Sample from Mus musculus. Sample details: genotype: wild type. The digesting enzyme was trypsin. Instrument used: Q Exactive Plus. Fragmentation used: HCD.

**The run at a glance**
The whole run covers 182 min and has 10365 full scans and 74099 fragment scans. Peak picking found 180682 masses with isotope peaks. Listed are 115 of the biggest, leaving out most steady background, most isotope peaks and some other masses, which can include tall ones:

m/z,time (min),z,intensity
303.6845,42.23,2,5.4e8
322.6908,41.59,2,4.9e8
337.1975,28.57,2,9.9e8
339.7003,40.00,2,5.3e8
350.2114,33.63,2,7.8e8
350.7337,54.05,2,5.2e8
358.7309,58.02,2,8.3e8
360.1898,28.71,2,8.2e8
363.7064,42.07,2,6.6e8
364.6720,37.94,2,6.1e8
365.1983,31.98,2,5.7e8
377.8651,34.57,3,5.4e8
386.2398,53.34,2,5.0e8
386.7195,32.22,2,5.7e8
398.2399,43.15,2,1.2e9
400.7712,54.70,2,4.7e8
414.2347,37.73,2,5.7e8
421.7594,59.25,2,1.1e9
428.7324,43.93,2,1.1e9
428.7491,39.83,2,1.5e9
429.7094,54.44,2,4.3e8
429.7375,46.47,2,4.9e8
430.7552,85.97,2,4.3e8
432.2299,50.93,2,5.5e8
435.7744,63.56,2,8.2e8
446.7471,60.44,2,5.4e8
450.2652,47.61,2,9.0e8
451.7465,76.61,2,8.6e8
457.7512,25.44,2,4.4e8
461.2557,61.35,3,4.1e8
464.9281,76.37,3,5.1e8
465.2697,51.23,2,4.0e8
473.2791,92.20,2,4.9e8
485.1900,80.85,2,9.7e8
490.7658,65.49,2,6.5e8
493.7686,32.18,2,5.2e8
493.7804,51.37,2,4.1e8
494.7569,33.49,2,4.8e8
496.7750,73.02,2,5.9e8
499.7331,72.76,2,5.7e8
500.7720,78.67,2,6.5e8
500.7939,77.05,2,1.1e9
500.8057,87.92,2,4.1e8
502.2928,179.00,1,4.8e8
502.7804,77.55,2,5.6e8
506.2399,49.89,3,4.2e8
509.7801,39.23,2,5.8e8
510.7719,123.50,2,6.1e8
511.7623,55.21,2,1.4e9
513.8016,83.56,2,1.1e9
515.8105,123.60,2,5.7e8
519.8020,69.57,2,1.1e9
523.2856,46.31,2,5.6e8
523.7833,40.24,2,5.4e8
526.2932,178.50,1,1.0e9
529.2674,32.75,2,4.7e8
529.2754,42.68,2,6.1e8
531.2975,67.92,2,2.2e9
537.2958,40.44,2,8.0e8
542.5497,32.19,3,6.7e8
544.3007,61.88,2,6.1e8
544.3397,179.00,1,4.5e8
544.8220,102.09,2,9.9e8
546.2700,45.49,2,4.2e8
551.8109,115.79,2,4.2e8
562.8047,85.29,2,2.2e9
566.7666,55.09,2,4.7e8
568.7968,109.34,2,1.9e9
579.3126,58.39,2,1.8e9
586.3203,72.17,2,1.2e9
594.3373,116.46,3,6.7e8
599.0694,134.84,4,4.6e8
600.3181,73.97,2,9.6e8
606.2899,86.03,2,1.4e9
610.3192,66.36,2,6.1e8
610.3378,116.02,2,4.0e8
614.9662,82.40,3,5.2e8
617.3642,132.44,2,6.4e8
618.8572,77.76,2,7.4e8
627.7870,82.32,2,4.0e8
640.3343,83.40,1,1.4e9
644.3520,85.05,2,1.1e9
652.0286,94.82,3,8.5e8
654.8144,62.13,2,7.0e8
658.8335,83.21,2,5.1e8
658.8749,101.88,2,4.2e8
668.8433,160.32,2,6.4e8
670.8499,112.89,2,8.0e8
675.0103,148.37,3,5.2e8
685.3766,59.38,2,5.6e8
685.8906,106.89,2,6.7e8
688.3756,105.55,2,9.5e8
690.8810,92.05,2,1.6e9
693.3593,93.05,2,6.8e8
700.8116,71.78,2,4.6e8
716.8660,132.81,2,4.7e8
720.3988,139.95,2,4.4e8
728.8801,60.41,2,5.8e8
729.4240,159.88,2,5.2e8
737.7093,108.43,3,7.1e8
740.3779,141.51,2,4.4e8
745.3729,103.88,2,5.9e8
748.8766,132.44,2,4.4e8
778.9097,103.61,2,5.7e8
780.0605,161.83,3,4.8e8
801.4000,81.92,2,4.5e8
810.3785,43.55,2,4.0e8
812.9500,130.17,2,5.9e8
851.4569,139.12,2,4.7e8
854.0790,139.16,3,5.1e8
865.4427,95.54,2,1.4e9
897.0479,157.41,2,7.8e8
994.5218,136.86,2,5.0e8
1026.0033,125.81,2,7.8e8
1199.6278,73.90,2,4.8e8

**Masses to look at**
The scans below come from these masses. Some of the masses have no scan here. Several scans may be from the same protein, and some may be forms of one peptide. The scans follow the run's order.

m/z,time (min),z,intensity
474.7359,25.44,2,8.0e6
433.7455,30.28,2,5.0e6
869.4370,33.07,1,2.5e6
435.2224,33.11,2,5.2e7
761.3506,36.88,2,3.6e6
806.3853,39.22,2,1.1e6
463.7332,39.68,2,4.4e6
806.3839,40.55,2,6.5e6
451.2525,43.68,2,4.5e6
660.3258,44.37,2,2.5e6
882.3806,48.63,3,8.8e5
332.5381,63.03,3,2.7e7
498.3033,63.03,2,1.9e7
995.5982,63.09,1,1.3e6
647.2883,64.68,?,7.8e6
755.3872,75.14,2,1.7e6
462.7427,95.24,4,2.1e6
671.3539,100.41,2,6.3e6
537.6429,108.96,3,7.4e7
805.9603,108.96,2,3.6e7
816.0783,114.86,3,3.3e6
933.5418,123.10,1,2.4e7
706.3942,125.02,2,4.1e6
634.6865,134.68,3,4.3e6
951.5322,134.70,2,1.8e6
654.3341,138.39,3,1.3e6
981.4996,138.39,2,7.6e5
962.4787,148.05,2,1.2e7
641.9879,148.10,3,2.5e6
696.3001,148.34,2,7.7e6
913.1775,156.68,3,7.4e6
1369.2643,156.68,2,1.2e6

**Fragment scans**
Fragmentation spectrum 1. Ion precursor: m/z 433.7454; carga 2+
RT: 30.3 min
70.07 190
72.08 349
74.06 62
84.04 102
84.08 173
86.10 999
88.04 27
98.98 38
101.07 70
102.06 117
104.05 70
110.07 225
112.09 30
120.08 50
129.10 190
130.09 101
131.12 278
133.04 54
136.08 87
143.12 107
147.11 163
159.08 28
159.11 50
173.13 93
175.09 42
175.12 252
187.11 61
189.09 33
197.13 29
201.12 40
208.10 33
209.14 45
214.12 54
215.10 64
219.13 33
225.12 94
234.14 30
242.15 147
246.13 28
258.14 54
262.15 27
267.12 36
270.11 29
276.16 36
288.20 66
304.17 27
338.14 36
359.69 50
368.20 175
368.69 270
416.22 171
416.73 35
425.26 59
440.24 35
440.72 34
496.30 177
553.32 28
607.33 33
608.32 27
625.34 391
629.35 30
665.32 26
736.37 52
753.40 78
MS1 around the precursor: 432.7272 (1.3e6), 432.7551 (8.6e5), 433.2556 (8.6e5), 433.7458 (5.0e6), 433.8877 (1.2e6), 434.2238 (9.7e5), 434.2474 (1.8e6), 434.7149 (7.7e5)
What it could be:
1. LQEAHLR | very high
Fragment annotation: E-H2O immonium at 84.04, L/I immonium at 86.10, Q immonium at 101.07, E immonium at 102.06, H immonium at 110.07, R-NH3 immonium at 112.09, y1 at 175.12, b2-NH3 at 225.12, b2 at 242.15, y2 at 288.20, y5-H2O^2+ at 304.17, internal-EAH at 338.14, y6-H2O^2+ at 368.20, y6-NH3^2+ at 368.69, y3 at 425.26, y4 at 496.30, y5-H2O at 607.33, y5-NH3 at 608.32, y5 at 625.34, y6-NH3 at 736.37, y6 at 753.40

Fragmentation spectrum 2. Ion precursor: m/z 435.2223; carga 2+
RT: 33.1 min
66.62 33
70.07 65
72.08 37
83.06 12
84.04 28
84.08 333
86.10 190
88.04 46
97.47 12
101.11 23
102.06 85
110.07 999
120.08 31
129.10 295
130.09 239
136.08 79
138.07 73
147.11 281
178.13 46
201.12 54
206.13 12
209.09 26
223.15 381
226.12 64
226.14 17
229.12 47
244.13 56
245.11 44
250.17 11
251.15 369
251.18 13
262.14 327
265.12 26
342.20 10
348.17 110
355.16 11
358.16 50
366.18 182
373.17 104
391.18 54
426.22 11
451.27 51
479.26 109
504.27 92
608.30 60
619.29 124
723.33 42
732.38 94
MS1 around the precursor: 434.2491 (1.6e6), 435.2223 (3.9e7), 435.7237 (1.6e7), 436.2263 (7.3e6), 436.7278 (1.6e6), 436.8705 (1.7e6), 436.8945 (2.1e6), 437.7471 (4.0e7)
What it could be:
1. HLDIEDK | very high
Fragment annotation: E-H2O immonium at 84.04, K-NH3 immonium at 84.08, L/I immonium at 86.10, D immonium at 88.04, K immonium at 101.11, E immonium at 102.06, H immonium at 110.07, y1-H2O at 129.10, y1-NH3 at 130.09, y1 at 147.11, internal-LD-CO at 201.12, a2 at 223.15, internal-LD at 229.12, y2-H2O at 244.13, y2-NH3 at 245.11, b2 at 251.15, y2 at 262.14, internal-LDI at 342.20, b3-H2O at 348.17, internal-DIE at 358.16, b3 at 366.18, y3-H2O at 373.17, y3 at 391.18, p-H2O^2+ at 426.22, a4 at 451.27, b4 at 479.26, y4 at 504.27, b5 at 608.30, y5 at 619.29, b6 at 723.33, y6 at 732.38

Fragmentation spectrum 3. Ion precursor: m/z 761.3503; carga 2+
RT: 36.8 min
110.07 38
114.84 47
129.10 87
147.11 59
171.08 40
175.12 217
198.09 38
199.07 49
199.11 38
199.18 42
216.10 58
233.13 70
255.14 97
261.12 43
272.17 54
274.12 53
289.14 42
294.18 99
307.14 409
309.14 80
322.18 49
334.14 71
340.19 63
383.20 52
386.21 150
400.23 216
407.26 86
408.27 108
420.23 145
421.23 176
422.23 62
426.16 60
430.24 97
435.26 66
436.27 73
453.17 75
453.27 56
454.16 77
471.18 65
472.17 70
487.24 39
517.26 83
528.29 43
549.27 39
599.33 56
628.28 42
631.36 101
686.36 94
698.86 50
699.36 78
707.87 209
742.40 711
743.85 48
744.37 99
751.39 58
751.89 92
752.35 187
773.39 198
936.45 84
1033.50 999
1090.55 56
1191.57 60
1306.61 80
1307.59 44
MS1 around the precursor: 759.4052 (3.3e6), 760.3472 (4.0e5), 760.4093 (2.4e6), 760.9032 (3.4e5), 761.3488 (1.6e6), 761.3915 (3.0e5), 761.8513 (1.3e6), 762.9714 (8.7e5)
What it could be:
1. QSDGTPYSSAQPQR | very high
Fragment annotation: y1 at 175.12, b2-H2O at 198.09, b2-NH3 at 199.07, b2 at 216.10, y3-NH3 at 383.20, y3 at 400.23, b5-H2O at 471.18, b5-NH3 at 472.17, y9^2+ at 517.26, y4 at 528.29, y5 at 599.33, y6 at 686.36, y7 at 773.39, y8 at 936.45, y9 at 1033.50, y11 at 1191.57, y12 at 1306.61

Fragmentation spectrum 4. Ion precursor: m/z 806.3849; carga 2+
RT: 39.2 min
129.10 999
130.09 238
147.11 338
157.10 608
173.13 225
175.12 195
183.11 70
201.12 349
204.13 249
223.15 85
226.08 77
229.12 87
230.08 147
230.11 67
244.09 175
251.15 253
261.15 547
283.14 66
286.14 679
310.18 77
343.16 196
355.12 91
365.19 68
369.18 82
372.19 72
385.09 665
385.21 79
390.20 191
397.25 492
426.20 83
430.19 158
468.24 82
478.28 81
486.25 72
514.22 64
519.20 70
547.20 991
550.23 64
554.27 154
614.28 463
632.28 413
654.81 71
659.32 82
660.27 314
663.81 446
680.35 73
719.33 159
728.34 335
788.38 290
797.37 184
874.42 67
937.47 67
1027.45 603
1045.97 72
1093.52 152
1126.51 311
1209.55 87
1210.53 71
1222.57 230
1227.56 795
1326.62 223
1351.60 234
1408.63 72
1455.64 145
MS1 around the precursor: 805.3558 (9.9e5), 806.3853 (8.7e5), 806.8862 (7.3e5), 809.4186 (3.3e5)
What it could be:
1. GVEVTVGH[+57.0215]EQEEGGK | low
2. GVEVTVGHE[+57.0215]QEEGGK | very low
These differ only in where the modification sits.
Fragment annotation under the best match: a2 at 129.10, y1-NH3 at 130.09, y1 at 147.11, b2 at 157.10, internal-VT-CO at 173.13, internal-VT-H2O at 183.11, internal-VT at 201.12, y2 at 204.13, internal-EGG-H2O at 226.08, internal-VE at 229.12, internal-EGG at 244.09, y3 at 261.15, b3 at 286.14, y4-H2O at 372.19, b4 at 385.21, y4 at 390.20, b5-H2O at 468.24, b5 at 486.25, y9^2+ at 514.22, y11^2+ at 614.28, y12-H2O^2+ at 654.81, y12^2+ at 663.81, y13-H2O^2+ at 719.33, y13^2+ at 728.34, p-H2O^2+ at 797.37, y9 at 1027.45, b10 at 1093.52, y10 at 1126.51, y11-H2O at 1209.55, y11-NH3 at 1210.53, b11 at 1222.57, y11 at 1227.56, y12 at 1326.62, b12 at 1351.60, b13 at 1408.63

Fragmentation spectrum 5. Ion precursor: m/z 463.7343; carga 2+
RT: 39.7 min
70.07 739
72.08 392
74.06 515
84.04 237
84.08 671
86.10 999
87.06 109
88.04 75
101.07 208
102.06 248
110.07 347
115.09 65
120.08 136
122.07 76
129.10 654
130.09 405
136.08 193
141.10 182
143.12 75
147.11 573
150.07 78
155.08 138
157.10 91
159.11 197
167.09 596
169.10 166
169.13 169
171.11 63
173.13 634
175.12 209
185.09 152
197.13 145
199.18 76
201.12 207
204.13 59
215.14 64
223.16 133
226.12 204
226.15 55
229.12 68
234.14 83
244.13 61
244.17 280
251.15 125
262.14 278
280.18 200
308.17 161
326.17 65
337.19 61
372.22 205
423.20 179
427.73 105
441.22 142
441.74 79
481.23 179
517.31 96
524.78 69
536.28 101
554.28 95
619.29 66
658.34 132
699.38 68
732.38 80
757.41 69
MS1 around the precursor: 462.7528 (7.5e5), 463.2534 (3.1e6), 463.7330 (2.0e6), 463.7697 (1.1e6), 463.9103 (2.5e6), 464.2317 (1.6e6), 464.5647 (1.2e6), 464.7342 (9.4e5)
Compared with scan 2, the neutral mass is about 57.02 Da heavier. Recurring here: scan 2's y1, y2, y5 and y6. Moved by the same mass: scan 2's b2 to 308.17, b3 to 423.20, b4 to 536.28.
What it could be:
1. [+57.0215]-HLDIEDK | low
2. H[+57.0215]LDIEDK | very low
These differ only in where the modification sits.
Fragment annotation under the best match: E-H2O immonium at 84.04, K-NH3 immonium at 84.08, L/I immonium at 86.10, D immonium at 88.04, E immonium at 102.06, H immonium at 110.07, y1-H2O at 129.10, y1-NH3 at 130.09, y1 at 147.11, a1 at 167.09, y2-H2O at 244.13, y2 at 262.14, a2 at 280.18, b2 at 308.17, b3 at 423.20, b4 at 536.28, y5 at 619.29, y6 at 732.38

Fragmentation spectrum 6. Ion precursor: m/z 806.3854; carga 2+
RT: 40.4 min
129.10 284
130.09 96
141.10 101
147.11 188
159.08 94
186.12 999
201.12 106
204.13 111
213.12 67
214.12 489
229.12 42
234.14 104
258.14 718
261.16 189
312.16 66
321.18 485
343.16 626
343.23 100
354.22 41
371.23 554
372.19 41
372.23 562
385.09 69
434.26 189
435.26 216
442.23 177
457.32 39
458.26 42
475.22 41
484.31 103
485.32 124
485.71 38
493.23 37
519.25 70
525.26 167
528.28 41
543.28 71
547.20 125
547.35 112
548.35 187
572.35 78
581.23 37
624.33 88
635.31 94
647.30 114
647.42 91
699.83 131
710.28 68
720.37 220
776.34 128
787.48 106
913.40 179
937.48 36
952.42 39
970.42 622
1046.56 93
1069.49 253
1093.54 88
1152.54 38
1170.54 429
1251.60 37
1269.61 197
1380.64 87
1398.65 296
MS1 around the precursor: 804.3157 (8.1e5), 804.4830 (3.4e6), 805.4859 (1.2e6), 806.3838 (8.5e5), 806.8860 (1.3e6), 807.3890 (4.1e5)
What it could be:
1. [+57.0215]-GVEVTVGHEQEEGGK | moderate
Fragment annotation: y1-H2O at 129.10, y1-NH3 at 130.09, y1 at 147.11, a2 at 186.12, internal-VT at 201.12, y2 at 204.13, b2 at 214.12, internal-VE at 229.12, internal-TVG at 258.14, y3 at 261.16, b3 at 343.16, y4-H2O at 372.19, b4 at 442.23, y9^2+ at 485.71, y5 at 519.25, b5-H2O at 525.26, b5 at 543.28, b6-H2O at 624.33, y12^2+ at 635.31, y6 at 647.30, y13^2+ at 699.83, y7 at 776.34, y8 at 913.40, y9-H2O at 952.42, y9 at 970.42, y10 at 1069.49, b10 at 1093.54, y11 at 1170.54, y12-H2O at 1251.60, y12 at 1269.61, y13-H2O at 1380.64, y13 at 1398.65

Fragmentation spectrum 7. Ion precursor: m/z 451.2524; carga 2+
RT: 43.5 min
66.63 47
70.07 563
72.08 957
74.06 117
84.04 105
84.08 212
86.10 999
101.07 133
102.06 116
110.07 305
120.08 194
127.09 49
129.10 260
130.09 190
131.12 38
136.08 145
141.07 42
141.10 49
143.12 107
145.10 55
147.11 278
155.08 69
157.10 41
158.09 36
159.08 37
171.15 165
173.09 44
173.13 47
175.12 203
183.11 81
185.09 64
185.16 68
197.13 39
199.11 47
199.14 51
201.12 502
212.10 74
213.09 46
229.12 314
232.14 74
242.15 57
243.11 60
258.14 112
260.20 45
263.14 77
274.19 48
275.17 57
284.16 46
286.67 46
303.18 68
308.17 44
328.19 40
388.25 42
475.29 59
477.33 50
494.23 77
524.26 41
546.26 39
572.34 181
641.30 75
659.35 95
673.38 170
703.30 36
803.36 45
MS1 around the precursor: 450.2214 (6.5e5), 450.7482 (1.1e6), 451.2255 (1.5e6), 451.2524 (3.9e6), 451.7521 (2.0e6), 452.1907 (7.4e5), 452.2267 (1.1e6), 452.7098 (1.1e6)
What it could be:
1. VETPSLQK | very high
Fragment annotation: P immonium at 70.07, V immonium at 72.08, T immonium at 74.06, E-H2O immonium at 84.04, K-NH3 immonium at 84.08, L/I immonium at 86.10, Q immonium at 101.07, E immonium at 102.06, y1-H2O at 129.10, y1-NH3 at 130.09, y1 at 147.11, internal-PS-CO at 157.10, internal-PS at 185.09, internal-TP at 199.11, a2 at 201.12, b2 at 229.12, internal-LQ at 242.15, y2-NH3 at 258.14, y2 at 275.17, y5^2+ at 286.67, y6-H2O^2+ at 328.19, y3 at 388.25, y4 at 475.29, y5 at 572.34, y6 at 673.38

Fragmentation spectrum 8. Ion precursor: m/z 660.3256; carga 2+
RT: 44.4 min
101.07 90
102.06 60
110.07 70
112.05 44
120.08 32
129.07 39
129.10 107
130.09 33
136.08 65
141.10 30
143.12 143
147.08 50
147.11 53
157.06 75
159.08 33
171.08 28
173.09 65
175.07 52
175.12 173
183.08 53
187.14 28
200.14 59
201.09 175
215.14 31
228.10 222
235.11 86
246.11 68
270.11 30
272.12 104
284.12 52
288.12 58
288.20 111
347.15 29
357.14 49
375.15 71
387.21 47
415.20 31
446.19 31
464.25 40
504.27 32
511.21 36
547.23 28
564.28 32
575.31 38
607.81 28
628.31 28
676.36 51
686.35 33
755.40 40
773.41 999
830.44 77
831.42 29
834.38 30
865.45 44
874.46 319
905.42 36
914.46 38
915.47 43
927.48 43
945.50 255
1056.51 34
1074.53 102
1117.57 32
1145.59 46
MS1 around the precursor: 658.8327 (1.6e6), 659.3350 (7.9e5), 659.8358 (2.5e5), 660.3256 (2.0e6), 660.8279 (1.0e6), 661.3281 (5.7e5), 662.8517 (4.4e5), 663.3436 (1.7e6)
What it could be:
1. SSAEATPTASEIR | very high
Fragment annotation: E immonium at 102.06, a2 at 147.08, b2-H2O at 157.06, internal-SA at 159.08, internal-AT at 173.09, b2 at 175.07, y1 at 175.12, internal-AE-H2O at 183.08, internal-AE at 201.09, b3-H2O at 228.10, b3 at 246.11, internal-SAE-H2O at 270.11, internal-AEA at 272.12, internal-SAE at 288.12, y2 at 288.20, a4 at 347.15, b4-H2O at 357.14, b4 at 375.15, y7^2+ at 387.21, b5 at 446.19, y9-H2O^2+ at 464.25, y4 at 504.27, b6 at 547.23, y11-H2O^2+ at 564.28, y5 at 575.31, y12-H2O^2+ at 607.81, y6 at 676.36, y7-H2O at 755.40, y7 at 773.41, y8 at 874.46, y9 at 945.50, y10 at 1074.53

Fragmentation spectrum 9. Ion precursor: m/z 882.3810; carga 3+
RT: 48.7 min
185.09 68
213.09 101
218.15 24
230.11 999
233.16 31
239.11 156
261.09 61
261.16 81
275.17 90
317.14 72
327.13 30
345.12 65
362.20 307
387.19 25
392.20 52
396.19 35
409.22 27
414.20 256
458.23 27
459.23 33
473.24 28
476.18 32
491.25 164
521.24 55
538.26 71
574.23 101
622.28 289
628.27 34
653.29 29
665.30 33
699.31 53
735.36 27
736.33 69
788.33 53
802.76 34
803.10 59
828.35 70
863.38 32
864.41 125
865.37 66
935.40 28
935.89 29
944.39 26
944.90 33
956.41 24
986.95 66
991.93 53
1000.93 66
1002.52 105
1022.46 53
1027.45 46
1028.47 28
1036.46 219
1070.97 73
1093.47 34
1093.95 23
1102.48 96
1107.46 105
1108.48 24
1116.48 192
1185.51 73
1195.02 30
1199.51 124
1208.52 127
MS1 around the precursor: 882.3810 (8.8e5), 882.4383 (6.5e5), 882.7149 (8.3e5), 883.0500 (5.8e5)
What it could be:
1. HTSSSGAAEGASC[+57.0215]SERPAGSLAC[+57.0215]PSPN | high
Fragment annotation: internal-PS at 185.09, y2-NH3 at 213.09, y2 at 230.11, b2 at 239.11, y3 at 317.14, internal-C[+57.0215]PS at 345.12, y4-H2O at 396.19, y4 at 414.20, y5 at 574.23, b7 at 628.27, b8 at 699.31, b16^2+ at 788.33, b9 at 828.35, b18-H2O^2+ at 863.38, b20-H2O^2+ at 935.40, b20-NH3^2+ at 935.89, b20^2+ at 944.39, b20^2+ 13C at 944.90, b11 at 956.41, b21-H2O^2+ at 991.93, b21^2+ at 1000.93, b22-H2O^2+ at 1027.45, b22^2+ at 1036.46, b23-H2O^2+ at 1107.46, y23-NH3^2+ at 1108.48, b23^2+ at 1116.48, y25-H2O^2+ at 1195.02, b25-H2O^2+ at 1199.51, b25^2+ at 1208.52

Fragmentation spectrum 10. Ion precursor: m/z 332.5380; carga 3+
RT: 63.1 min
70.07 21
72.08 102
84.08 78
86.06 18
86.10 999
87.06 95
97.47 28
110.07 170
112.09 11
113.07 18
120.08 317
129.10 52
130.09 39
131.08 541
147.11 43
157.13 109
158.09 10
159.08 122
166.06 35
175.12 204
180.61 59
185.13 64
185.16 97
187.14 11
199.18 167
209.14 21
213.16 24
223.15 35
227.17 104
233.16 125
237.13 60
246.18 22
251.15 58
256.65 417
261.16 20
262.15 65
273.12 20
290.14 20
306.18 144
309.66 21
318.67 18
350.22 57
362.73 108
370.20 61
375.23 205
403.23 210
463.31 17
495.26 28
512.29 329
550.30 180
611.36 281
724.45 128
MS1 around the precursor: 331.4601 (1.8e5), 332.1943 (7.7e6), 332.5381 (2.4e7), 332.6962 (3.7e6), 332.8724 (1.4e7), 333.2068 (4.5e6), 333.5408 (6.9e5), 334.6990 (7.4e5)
What it could be:
1. SAILVHLSR | very high
Fragment annotation: V immonium at 72.08, L/I immonium at 86.10, H immonium at 110.07, R-NH3 immonium at 112.09, a2 at 131.08, internal-AI-CO at 157.13, y1-NH3 at 158.09, b2 at 159.08, y1 at 175.12, internal-AI at 185.13, internal-LV-CO at 185.16, internal-IL-CO at 199.18, internal-VH-CO at 209.14, internal-LV at 213.16, internal-HL-CO at 223.15, internal-IL at 227.17, internal-VH at 237.13, internal-HL at 251.15, y4^2+ at 256.65, y2 at 262.15, y5^2+ at 306.18, internal-LVH at 350.22, y6^2+ at 362.73, y3 at 375.23, y4-NH3 at 495.26, y4 at 512.29, y5 at 611.36, y6 at 724.45

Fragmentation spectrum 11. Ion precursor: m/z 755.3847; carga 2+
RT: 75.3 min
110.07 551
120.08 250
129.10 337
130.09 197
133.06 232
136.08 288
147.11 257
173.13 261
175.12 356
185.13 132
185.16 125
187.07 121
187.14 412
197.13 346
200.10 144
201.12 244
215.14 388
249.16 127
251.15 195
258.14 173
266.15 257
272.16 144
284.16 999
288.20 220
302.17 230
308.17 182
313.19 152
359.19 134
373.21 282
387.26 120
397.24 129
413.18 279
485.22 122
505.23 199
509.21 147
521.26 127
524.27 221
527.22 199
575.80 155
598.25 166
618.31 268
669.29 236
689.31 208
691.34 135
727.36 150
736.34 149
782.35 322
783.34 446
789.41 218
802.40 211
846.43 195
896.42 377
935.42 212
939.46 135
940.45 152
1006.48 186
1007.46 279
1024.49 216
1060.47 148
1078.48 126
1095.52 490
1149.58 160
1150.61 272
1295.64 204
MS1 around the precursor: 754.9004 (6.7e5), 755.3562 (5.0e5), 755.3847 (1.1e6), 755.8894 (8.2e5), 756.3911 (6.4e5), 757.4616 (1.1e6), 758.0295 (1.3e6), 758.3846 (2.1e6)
What it could be:
1. ITSLAQLNAANHDAA | very high
Fragment annotation: H immonium at 110.07, internal-SL-CO at 173.13, internal-LA at 185.13, internal-DA at 187.07, a2 at 187.14, b2-H2O at 197.13, internal-AQ at 200.10, internal-SL at 201.12, b2 at 215.14, internal-SLA at 272.16, b3-H2O at 284.16, b3 at 302.17, internal-LAQ at 313.19, internal-TSLA at 373.21, b4-H2O at 397.24, y4 at 413.18, y5-H2O at 509.21, y5 at 527.22, y6 at 598.25, y7 at 669.29, y8 at 783.34, y9 at 896.42, y10-H2O at 1006.48, y10-NH3 at 1007.46, y10 at 1024.49, y11-NH3 at 1078.48, y11 at 1095.52, y13 at 1295.64

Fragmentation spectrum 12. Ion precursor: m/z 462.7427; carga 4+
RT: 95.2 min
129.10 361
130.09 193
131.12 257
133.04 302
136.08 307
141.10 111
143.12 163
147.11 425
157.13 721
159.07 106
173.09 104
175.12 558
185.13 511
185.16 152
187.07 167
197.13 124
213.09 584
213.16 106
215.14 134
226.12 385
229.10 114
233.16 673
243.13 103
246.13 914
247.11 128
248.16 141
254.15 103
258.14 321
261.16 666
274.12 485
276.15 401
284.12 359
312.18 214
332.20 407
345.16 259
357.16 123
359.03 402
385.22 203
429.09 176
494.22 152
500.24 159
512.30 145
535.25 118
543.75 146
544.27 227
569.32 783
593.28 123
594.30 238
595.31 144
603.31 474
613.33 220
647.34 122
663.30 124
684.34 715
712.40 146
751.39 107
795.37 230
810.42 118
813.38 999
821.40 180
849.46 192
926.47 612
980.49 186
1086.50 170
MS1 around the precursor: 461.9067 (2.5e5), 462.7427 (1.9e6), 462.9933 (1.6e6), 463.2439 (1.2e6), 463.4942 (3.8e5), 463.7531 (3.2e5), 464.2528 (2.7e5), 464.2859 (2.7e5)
What it could be:
1. IFAPDVPQMHVIDHTK | very high
Fragment annotation: y1-H2O at 129.10, y1-NH3 at 130.09, y1 at 147.11, a2 at 233.16, y2 at 248.16, b2 at 261.16, internal-APD at 284.12, b3 at 332.20, internal-PQM at 357.16, y3 at 385.22, internal-PQMH at 494.22, y4 at 500.24, internal-PQMHV at 593.28, y10-H2O^2+ at 594.30, y5-H2O at 595.31, y10^2+ at 603.31, y5 at 613.33, y6 at 712.40, y7 at 849.46, y8 at 980.49

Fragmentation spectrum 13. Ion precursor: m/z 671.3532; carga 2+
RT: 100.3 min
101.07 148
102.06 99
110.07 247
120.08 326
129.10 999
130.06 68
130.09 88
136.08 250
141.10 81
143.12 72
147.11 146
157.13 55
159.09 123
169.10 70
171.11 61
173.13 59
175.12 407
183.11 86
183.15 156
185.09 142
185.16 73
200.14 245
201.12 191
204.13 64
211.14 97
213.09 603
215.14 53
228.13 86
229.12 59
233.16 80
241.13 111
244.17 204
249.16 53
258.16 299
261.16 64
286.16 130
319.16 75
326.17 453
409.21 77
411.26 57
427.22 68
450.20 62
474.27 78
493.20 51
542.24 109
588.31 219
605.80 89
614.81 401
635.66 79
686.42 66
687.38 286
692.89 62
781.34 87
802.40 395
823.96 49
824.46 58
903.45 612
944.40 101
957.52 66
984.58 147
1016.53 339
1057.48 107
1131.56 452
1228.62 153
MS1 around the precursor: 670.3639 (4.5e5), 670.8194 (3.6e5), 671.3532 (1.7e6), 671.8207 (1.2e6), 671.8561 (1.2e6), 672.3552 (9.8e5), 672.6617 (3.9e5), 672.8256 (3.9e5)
What it could be:
1. IPDLTDVNAIDR | very high
Fragment annotation: y1 at 175.12, a2 at 183.15, b2 at 211.14, b3 at 326.17, y4 at 474.27, internal-PDLTD at 542.24, y5 at 588.31, y11-H2O^2+ at 605.80, y11^2+ at 614.81, y6 at 687.38, y7 at 802.40, y8 at 903.45, y9 at 1016.53, y10 at 1131.56, y11 at 1228.62

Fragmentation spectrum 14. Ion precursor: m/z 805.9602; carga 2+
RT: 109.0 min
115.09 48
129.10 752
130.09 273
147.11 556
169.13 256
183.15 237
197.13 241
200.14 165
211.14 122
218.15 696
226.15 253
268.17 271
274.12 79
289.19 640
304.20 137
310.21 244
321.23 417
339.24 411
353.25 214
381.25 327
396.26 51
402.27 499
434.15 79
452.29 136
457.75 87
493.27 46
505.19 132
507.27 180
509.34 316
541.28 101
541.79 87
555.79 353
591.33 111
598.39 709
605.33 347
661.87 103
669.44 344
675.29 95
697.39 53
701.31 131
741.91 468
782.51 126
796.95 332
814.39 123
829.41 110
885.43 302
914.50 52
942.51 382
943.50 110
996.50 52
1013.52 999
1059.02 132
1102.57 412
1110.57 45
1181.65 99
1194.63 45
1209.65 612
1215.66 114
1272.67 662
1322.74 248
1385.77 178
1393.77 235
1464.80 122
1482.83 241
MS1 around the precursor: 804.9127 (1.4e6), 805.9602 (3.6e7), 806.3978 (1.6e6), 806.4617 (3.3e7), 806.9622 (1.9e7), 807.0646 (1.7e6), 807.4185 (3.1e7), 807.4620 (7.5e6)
What it could be:
1. KPIGLC[+57.0215]C[+57.0215]IAPVLAAK | very high
Fragment annotation: y1-H2O at 129.10, y1-NH3 at 130.09, y1 at 147.11, internal-PV-CO at 169.13, internal-PI-CO at 183.15, internal-PV at 197.13, y2-H2O at 200.14, internal-PI at 211.14, y2 at 218.15, b2 at 226.15, internal-PIG at 268.17, internal-LC[+57.0215] at 274.12, y3 at 289.19, internal-PVL at 310.21, b3-H2O at 321.23, b3 at 339.24, internal-PIGL at 381.25, b4 at 396.26, y4 at 402.27, internal-LC[+57.0215]C[+57.0215] at 434.15, internal-PVLAA at 452.29, internal-C[+57.0215]C[+57.0215]IA at 505.19, b9^2+ at 507.27, b5 at 509.34, internal-PIGLC[+57.0215] at 541.28, b10^2+ at 555.79, y6 at 598.39, b11^2+ at 605.33, b12^2+ at 661.87, y7 at 669.44, b13^2+ at 697.39, internal-PIGLC[+57.0215]C[+57.0215] at 701.31, y14^2+ at 741.91, y8 at 782.51, p-H2O^2+ at 796.95, b7 at 829.41, b9-NH3 at 996.50, b9 at 1013.52, y10 at 1102.57, b10 at 1110.57, a11 at 1181.65, b11 at 1209.65, y11 at 1215.66, y12 at 1272.67, b12 at 1322.74, y13 at 1385.77, b13 at 1393.77, b14 at 1464.80, y14 at 1482.83

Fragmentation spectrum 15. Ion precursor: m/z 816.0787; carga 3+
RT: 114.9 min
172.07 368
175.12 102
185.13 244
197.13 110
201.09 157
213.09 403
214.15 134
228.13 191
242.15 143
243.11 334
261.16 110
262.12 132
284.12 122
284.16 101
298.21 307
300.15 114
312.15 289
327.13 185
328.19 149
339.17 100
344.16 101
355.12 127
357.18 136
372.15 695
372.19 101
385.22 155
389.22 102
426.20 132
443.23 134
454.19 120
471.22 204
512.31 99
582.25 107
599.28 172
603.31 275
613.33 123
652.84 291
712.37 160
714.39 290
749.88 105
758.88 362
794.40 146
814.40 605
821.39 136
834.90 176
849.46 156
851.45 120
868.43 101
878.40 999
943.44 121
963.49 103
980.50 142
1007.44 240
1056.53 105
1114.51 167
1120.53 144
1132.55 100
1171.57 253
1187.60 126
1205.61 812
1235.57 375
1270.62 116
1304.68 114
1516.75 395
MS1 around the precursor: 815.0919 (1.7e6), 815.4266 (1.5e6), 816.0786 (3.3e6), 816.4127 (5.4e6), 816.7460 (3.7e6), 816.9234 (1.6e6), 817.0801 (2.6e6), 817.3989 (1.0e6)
Compared with scan 12, this peptide measures about 598.27 Da heavier. Recurring here: that scan's y3, y5, y7, y8 and y10^2+.
What it could be:
1. [+57.0215]-GGAEVQIFAPDVPQMHVIDHTK | moderate
Fragment annotation: b2 at 172.07, b3 at 243.11, internal-APD at 284.12, internal-AEV at 300.15, internal-PDV at 312.15, internal-VID at 328.19, internal-EVQ-H2O at 339.17, a4 at 344.16, internal-EVQ at 357.18, b4 at 372.15, y3 at 385.22, internal-QIF at 389.22, a5 at 443.23, b5 at 471.22, b6-NH3 at 582.25, b6 at 599.28, y10^2+ at 603.31, y5 at 613.33, y11^2+ at 652.84, y13-H2O^2+ at 749.88, y13^2+ at 758.88, y14^2+ at 794.40, y7 at 849.46, y8 at 980.50, y10-H2O at 1187.60, y10 at 1205.61, y11 at 1304.68, y13 at 1516.75

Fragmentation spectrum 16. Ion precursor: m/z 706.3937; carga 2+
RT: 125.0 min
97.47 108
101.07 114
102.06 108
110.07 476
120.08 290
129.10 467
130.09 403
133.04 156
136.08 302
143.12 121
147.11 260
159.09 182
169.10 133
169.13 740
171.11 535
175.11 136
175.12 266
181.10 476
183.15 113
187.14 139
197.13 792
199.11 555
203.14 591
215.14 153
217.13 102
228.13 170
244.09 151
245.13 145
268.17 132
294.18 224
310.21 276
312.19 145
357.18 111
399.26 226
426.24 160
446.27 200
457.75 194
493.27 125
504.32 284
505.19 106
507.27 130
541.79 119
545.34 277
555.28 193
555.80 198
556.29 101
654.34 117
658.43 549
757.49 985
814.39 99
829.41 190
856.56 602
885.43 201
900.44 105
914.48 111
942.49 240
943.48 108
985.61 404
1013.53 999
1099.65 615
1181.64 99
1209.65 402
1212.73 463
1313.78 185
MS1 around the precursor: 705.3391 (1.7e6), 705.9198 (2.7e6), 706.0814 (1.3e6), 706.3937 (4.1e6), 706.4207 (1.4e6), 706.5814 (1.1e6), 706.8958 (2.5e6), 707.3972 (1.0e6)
Against scan 14, this peptide measures about 199.13 Da lighter. Shared peaks include that scan's b7, b9, b9^2+, b10^2+ and b11. Moved by the same mass: scan 14's y4 to 203.14 (y2 here), y6 to 399.26 (y4 here).
What it could be:
1. KPIGLC[+57.0215]C[+57.0215]IAPVLA | high
Fragment annotation: C(cam) immonium at 133.04, y2 at 203.14, y4 at 399.26, b9^2+ at 507.27, b10^2+ at 555.80, b7 at 829.41, b8 at 942.49, b9 at 1013.53, b11 at 1209.65

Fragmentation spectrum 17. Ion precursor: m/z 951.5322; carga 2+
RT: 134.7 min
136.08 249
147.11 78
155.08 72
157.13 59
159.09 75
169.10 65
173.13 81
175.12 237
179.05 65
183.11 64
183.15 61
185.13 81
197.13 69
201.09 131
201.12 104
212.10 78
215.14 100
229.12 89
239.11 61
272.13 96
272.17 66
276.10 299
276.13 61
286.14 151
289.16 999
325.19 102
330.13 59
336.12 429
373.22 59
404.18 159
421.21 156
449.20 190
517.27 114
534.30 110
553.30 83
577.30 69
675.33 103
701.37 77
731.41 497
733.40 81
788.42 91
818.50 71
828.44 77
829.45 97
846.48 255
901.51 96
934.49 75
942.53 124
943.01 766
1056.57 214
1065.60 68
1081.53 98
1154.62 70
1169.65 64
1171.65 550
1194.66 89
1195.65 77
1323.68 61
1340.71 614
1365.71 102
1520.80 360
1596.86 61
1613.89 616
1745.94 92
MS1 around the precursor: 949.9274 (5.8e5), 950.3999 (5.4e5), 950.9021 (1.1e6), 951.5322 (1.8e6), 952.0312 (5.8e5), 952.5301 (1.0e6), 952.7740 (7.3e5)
What it could be:
1. RLSYNVIPLN[+0.9840]LTLDNR | very high
Fragment annotation: Y immonium at 136.08, internal-LS-CO at 173.13, y1 at 175.12, internal-LS-H2O at 183.11, internal-LT-H2O at 197.13, internal-LS at 201.12, internal-LT at 215.14, internal-LN[+0.9840] at 229.12, y2-NH3 at 272.13, y2 at 289.16, y4 at 517.27, y6 at 731.41, b6 at 733.40, b7 at 846.48, p-H2O^2+ at 942.53, p-NH3^2+ at 943.01, y9 at 1056.57, b10-NH3 at 1154.62, y10 at 1169.65, b10 at 1171.65, b14-NH3 at 1596.86, b14 at 1613.89, y15 at 1745.94

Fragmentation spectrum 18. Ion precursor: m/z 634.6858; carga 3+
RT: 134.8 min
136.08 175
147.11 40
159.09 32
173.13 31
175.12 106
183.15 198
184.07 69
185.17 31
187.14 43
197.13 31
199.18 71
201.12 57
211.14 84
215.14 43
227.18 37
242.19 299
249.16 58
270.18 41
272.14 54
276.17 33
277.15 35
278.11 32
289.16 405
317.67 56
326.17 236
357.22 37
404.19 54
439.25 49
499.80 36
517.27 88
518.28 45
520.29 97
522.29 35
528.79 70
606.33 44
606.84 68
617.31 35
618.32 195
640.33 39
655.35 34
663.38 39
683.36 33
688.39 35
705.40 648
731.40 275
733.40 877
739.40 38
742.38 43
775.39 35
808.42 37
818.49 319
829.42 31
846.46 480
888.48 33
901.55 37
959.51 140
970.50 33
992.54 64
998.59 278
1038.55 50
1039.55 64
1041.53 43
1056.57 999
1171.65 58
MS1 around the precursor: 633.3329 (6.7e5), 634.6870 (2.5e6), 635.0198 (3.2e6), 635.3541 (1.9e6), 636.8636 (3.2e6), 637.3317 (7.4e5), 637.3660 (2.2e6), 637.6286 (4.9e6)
The same neutral mass as scan 17, at another charge and at about the same time. Recurring here: scan 17's b6, b10, y1, y2, y4, y6 and y9.
What it could be:
1. RLSYNVIPLN[+0.9840]LTLDNR | very high
Fragment annotation: Y immonium at 136.08, internal-LS-CO at 173.13, y1 at 175.12, internal-IP-CO at 183.15, internal-LT-CO at 187.14, internal-LT-H2O at 197.13, internal-LS at 201.12, internal-IP at 211.14, internal-LT at 215.14, y2-NH3 at 272.14, internal-YN at 278.11, y2 at 289.16, b5^2+ at 317.67, internal-PLN[+0.9840] at 326.17, b3 at 357.22, y3 at 404.19, internal-IPLN[+0.9840] at 439.25, y4 at 517.27, b4 at 520.29, y9^2+ at 528.79, b5-NH3 at 617.31, y5 at 618.32, a6 at 705.40, y6 at 731.40, b6 at 733.40, y14-NH3^2+ at 808.42, y8 at 959.51, y9-H2O at 1038.55, y9-NH3 at 1039.55, y9 at 1056.57, b10 at 1171.65

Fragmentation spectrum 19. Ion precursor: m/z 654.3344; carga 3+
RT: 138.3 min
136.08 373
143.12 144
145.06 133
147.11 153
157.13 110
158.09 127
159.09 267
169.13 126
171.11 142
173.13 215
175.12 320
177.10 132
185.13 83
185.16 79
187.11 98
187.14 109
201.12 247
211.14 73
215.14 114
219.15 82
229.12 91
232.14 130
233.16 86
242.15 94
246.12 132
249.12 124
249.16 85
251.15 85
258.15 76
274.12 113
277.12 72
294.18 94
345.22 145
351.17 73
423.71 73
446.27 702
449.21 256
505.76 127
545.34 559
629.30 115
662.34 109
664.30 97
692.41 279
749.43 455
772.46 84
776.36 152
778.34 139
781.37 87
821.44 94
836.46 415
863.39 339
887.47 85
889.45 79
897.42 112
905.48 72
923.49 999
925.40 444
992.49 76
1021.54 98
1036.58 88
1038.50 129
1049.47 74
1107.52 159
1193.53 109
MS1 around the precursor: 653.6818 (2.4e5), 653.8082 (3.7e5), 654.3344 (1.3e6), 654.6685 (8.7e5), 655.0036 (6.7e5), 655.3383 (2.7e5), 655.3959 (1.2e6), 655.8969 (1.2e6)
What it could be:
1. SGGPDLHNFISSGFVTLGR | very high
Fragment annotation: internal-LG-CO at 143.12, b2 at 145.06, y1-NH3 at 158.09, internal-LG at 171.11, internal-IS-CO at 173.13, y1 at 175.12, internal-TL-CO at 187.14, internal-IS at 201.12, internal-TL at 215.14, internal-DL at 229.12, y2 at 232.14, internal-LH at 251.15, y3 at 345.22, y4 at 446.27, y5 at 545.34, b7 at 664.30, y6 at 692.41, y7 at 749.43, b8 at 778.34, y8 at 836.46, a9 at 897.42, y9-H2O at 905.48, y9 at 923.49, b9 at 925.40, y10 at 1036.58, b10 at 1038.50, b11-H2O at 1107.52

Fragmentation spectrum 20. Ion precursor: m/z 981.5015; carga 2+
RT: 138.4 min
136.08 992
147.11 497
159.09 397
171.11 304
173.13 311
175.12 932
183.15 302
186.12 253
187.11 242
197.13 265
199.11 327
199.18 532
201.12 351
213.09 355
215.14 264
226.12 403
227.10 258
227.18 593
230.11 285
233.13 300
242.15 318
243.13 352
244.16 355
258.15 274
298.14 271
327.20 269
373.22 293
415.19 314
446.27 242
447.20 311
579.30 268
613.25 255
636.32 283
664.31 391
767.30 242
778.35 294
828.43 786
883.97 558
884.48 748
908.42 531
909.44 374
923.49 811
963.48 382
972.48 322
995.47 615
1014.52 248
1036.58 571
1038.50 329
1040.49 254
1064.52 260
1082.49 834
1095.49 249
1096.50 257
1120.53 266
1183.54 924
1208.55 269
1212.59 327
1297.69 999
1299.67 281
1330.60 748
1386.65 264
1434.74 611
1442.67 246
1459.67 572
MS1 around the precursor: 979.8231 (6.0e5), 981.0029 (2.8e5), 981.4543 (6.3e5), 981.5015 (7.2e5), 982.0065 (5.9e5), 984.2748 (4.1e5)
What it could be:
1. SGGPDLHNFISSGFVTLGR as its M+1 isotope | high
Fragment annotation: y1 at 175.12, y4 at 446.27, b7 at 664.31, b8 at 778.35, y9 at 923.49, p-NH3^2+ at 972.48, y10 at 1036.58, b10 at 1038.50, y12 at 1297.69, y13 at 1434.74

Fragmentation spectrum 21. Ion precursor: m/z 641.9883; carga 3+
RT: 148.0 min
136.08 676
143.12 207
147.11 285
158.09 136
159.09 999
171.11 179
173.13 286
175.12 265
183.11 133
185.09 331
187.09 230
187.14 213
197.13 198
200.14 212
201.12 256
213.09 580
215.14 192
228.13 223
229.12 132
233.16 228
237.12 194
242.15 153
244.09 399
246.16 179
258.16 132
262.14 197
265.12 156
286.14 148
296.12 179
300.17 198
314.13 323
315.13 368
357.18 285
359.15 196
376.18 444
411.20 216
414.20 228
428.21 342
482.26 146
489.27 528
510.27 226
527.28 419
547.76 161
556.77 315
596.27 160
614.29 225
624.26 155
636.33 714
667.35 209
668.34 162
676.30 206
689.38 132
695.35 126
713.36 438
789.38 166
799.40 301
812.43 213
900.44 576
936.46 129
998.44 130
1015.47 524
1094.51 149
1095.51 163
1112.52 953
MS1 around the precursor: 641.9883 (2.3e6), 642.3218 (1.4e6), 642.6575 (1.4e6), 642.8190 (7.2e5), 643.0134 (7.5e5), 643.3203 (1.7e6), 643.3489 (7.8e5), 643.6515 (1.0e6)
What it could be:
1. VADQLWVPDTYFLNDK | very high
Fragment annotation: Y immonium at 136.08, a2 at 143.12, y1 at 147.11, W immonium at 159.09, b2 at 171.11, internal-PD-CO at 185.09, internal-VP at 197.13, internal-LN-CO at 200.14, internal-PD at 213.09, internal-LN at 228.13, internal-TY-CO at 237.12, internal-QL at 242.15, internal-DQ at 244.09, y2 at 262.14, internal-TY at 265.12, b3 at 286.14, internal-PDT-H2O at 296.12, internal-LW at 300.17, internal-PDT at 314.13, internal-ADQ at 315.13, internal-DQL at 357.18, y3-NH3 at 359.15, y3 at 376.18, b4 at 414.20, internal-ADQL at 428.21, y4 at 489.27, b5 at 527.28, y9-H2O^2+ at 547.76, y9^2+ at 556.77, y5 at 636.33, b6-H2O at 695.35, b6 at 713.36, y6 at 799.40, b7 at 812.43, y7 at 900.44, y8-NH3 at 998.44, y8 at 1015.47, y9-H2O at 1094.51, y9-H2O 13C at 1095.51, y9 at 1112.52

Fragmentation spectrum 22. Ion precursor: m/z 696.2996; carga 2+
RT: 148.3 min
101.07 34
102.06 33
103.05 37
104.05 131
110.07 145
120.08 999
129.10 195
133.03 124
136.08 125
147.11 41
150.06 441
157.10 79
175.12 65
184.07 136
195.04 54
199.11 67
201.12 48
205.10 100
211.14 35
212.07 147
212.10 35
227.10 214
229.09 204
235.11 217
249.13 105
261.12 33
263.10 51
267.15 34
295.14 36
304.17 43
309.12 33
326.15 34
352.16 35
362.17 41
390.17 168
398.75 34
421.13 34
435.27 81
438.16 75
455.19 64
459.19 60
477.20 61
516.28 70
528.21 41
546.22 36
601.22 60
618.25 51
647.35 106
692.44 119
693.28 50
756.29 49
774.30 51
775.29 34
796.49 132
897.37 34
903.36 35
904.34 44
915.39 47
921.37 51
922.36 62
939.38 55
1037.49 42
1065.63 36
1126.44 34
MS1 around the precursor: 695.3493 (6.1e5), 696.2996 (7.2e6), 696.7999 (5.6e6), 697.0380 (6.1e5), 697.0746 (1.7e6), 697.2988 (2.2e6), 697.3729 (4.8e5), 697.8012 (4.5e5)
What it could be:
1. NNPEYSSFFGVM | very high
Fragment annotation: E immonium at 102.06, M immonium at 104.05, F immonium at 120.08, internal-GV-CO at 129.10, Y immonium at 136.08, y1 at 150.06, internal-GV at 157.10, internal-PE-CO at 199.11, internal-FG at 205.10, b2-NH3 at 212.07, internal-NP at 212.10, internal-PE at 227.10, b2 at 229.09, internal-SF at 235.11, y2 at 249.13, internal-FF-CO at 267.15, internal-FF at 295.14, internal-FGV at 304.17, b3-NH3 at 309.12, b3 at 326.15, internal-FFG at 352.16, internal-PEY at 390.17, b4-NH3 at 438.16, b4 at 455.19, internal-PEYS at 477.20, b5-NH3 at 601.22, b5 at 618.25, b7-H2O at 774.30, b7-NH3 at 775.29, b8-H2O at 921.37, b8-NH3 at 922.36, b8 at 939.38, b10-NH3 at 1126.44

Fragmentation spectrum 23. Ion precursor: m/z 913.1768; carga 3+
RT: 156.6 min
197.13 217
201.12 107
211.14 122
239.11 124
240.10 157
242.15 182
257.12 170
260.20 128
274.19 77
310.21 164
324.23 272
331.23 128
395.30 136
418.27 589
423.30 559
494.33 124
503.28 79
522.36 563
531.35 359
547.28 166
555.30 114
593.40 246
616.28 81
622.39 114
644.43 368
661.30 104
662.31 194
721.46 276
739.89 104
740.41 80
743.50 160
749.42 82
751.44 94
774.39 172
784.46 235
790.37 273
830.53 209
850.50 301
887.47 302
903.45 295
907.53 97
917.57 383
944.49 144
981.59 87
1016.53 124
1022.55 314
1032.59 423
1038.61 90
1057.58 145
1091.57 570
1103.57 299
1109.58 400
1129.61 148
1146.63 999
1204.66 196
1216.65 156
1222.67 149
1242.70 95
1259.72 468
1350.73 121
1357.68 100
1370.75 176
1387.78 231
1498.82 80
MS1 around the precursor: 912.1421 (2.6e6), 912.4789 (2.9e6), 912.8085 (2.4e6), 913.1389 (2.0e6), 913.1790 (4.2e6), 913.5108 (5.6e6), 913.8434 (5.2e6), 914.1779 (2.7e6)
What it could be:
1. VPILVAQEGDSLQQLNDSSVIISALK | high
Fragment annotation: b2 at 197.13, y4-NH3^2+ at 201.12, internal-PI at 211.14, internal-LQ at 242.15, internal-QQ at 257.12, y2 at 260.20, b3 at 310.21, internal-PIL at 324.23, y3 at 331.23, a4 at 395.30, y4 at 418.27, b4 at 423.30, internal-PILVA at 494.33, b5 at 522.36, y5 at 531.35, b6 at 593.40, internal-PILVAQ at 622.39, y6 at 644.43, b7 at 721.46, y7 at 743.50, y14-H2O^2+ at 749.42, y8 at 830.53, b8 at 850.50, b9 at 907.53, y9 at 917.57, b10 at 1022.55, y10 at 1032.59, b11-H2O at 1091.57, b11 at 1109.58, y11-NH3 at 1129.61, y11 at 1146.63, b12-H2O at 1204.66, b12 at 1222.67, y12-NH3 at 1242.70, y12 at 1259.72, b13 at 1350.73, y13-NH3 at 1370.75, y13 at 1387.78, y14-NH3 at 1498.82
Probably mixed in: RNDFQLIGIQDGYLSLLQDSGEVR, 3+, precursor 912.80. Ions: y2 at 274.19, y5 at 547.28, b5 at 661.30, y6 at 662.31, b6 at 774.39, y7 at 790.37, b7 at 887.47, y8 at 903.45, b8 at 944.49, y9 at 1016.53, b9 at 1057.58, y10 at 1103.57, y11 at 1216.65, b12 at 1357.68

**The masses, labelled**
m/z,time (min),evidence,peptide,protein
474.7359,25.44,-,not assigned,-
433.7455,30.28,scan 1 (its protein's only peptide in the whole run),LQEAHLR,Slc6a7 (rests on one peptide)
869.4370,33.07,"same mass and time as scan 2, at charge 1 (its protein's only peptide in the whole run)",HLDIEDK,Chchd3 (rests on one peptide)
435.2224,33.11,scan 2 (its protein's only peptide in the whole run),HLDIEDK,Chchd3 (rests on one peptide)
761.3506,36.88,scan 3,QSDGTPYSSAQPQR,Gprin1
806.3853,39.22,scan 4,GVEVTVGH[+57.0215]EQEEGGK (uncertain),"Gatd3, if the peptide is right"
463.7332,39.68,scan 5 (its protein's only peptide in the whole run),[+57.0215]-HLDIEDK (site uncertain),Chchd3 (rests on one peptide)
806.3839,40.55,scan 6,[+57.0215]-GVEVTVGHEQEEGGK (uncertain),"Gatd3, if the peptide is right"
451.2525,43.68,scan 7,VETPSLQK,Gprin1
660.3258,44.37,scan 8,SSAEATPTASEIR,Gprin1
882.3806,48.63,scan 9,HTSSSGAAEGASC[+57.0215]SERPAGSLAC[+57.0215]PSPN,Gprin1
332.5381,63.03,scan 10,SAILVHLSR,Gatd3
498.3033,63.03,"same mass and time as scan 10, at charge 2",SAILVHLSR,Gatd3
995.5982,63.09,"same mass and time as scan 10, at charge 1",SAILVHLSR,Gatd3
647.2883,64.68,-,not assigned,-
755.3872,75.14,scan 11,ITSLAQLNAANHDAA,Gatd3
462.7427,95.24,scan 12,IFAPDVPQMHVIDHTK,Gatd3
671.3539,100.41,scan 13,IPDLTDVNAIDR,Gabrb2 (or a close relative)
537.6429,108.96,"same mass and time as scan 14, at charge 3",KPIGLC[+57.0215]C[+57.0215]IAPVLAAK,Gatd3
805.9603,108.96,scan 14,KPIGLC[+57.0215]C[+57.0215]IAPVLAAK,Gatd3
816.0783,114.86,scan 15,[+57.0215]-GGAEVQIFAPDVPQMHVIDHTK (uncertain),"Gatd3, if the peptide is right"
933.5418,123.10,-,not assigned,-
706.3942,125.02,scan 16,KPIGLC[+57.0215]C[+57.0215]IAPVLA,Gatd3
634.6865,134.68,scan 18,RLSYNVIPLN[+0.9840]LTLDNR,Gabrb2
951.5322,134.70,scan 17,RLSYNVIPLN[+0.9840]LTLDNR,Gabrb2
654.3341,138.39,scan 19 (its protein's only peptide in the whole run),SGGPDLHNFISSGFVTLGR,Shisa6 (rests on one peptide)
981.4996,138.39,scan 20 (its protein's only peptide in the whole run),SGGPDLHNFISSGFVTLGR as its M+1 isotope,Shisa6 (rests on one peptide)
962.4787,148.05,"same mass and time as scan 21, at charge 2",VADQLWVPDTYFLNDK,Gabrb2 (or a close relative)
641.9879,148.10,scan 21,VADQLWVPDTYFLNDK,Gabrb2 (or a close relative)
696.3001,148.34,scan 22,NNPEYSSFFGVM,Atp6v0c
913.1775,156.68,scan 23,VPILVAQEGDSLQQLNDSSVIISALK,Ptges2
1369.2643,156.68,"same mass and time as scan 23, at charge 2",VPILVAQEGDSLQQLNDSSVIISALK,Ptges2

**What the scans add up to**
- Scans 3, 7, 8 and 9: 4 peptides of G protein-regulated inducer of neurite outgrowth 1 (Gprin1, Q3UNH4). These scans cover residues 29-55, 86-98, 580-587 and 648-661 of its 932 residues.
- Scans 10, 11, 12, 14 and 16: 5 peptides of Glutamine amidotransferase-like class 1 domain-containing protein 3, mitochondrial (Gatd3, Q9D172). These scans cover residues 62-70, 77-92, 115-129 and 169-183 of its 266 residues. Scans 4, 6 and 15 may belong here too.
- Scans 13, 17, 18 and 21: 3 peptides of Gamma-aminobutyric acid receptor subunit beta-2 (Gabrb2, P63137). These scans cover residues 95-126 and 478-489 of its 512 residues. 2 of the peptides could also come from a close relative.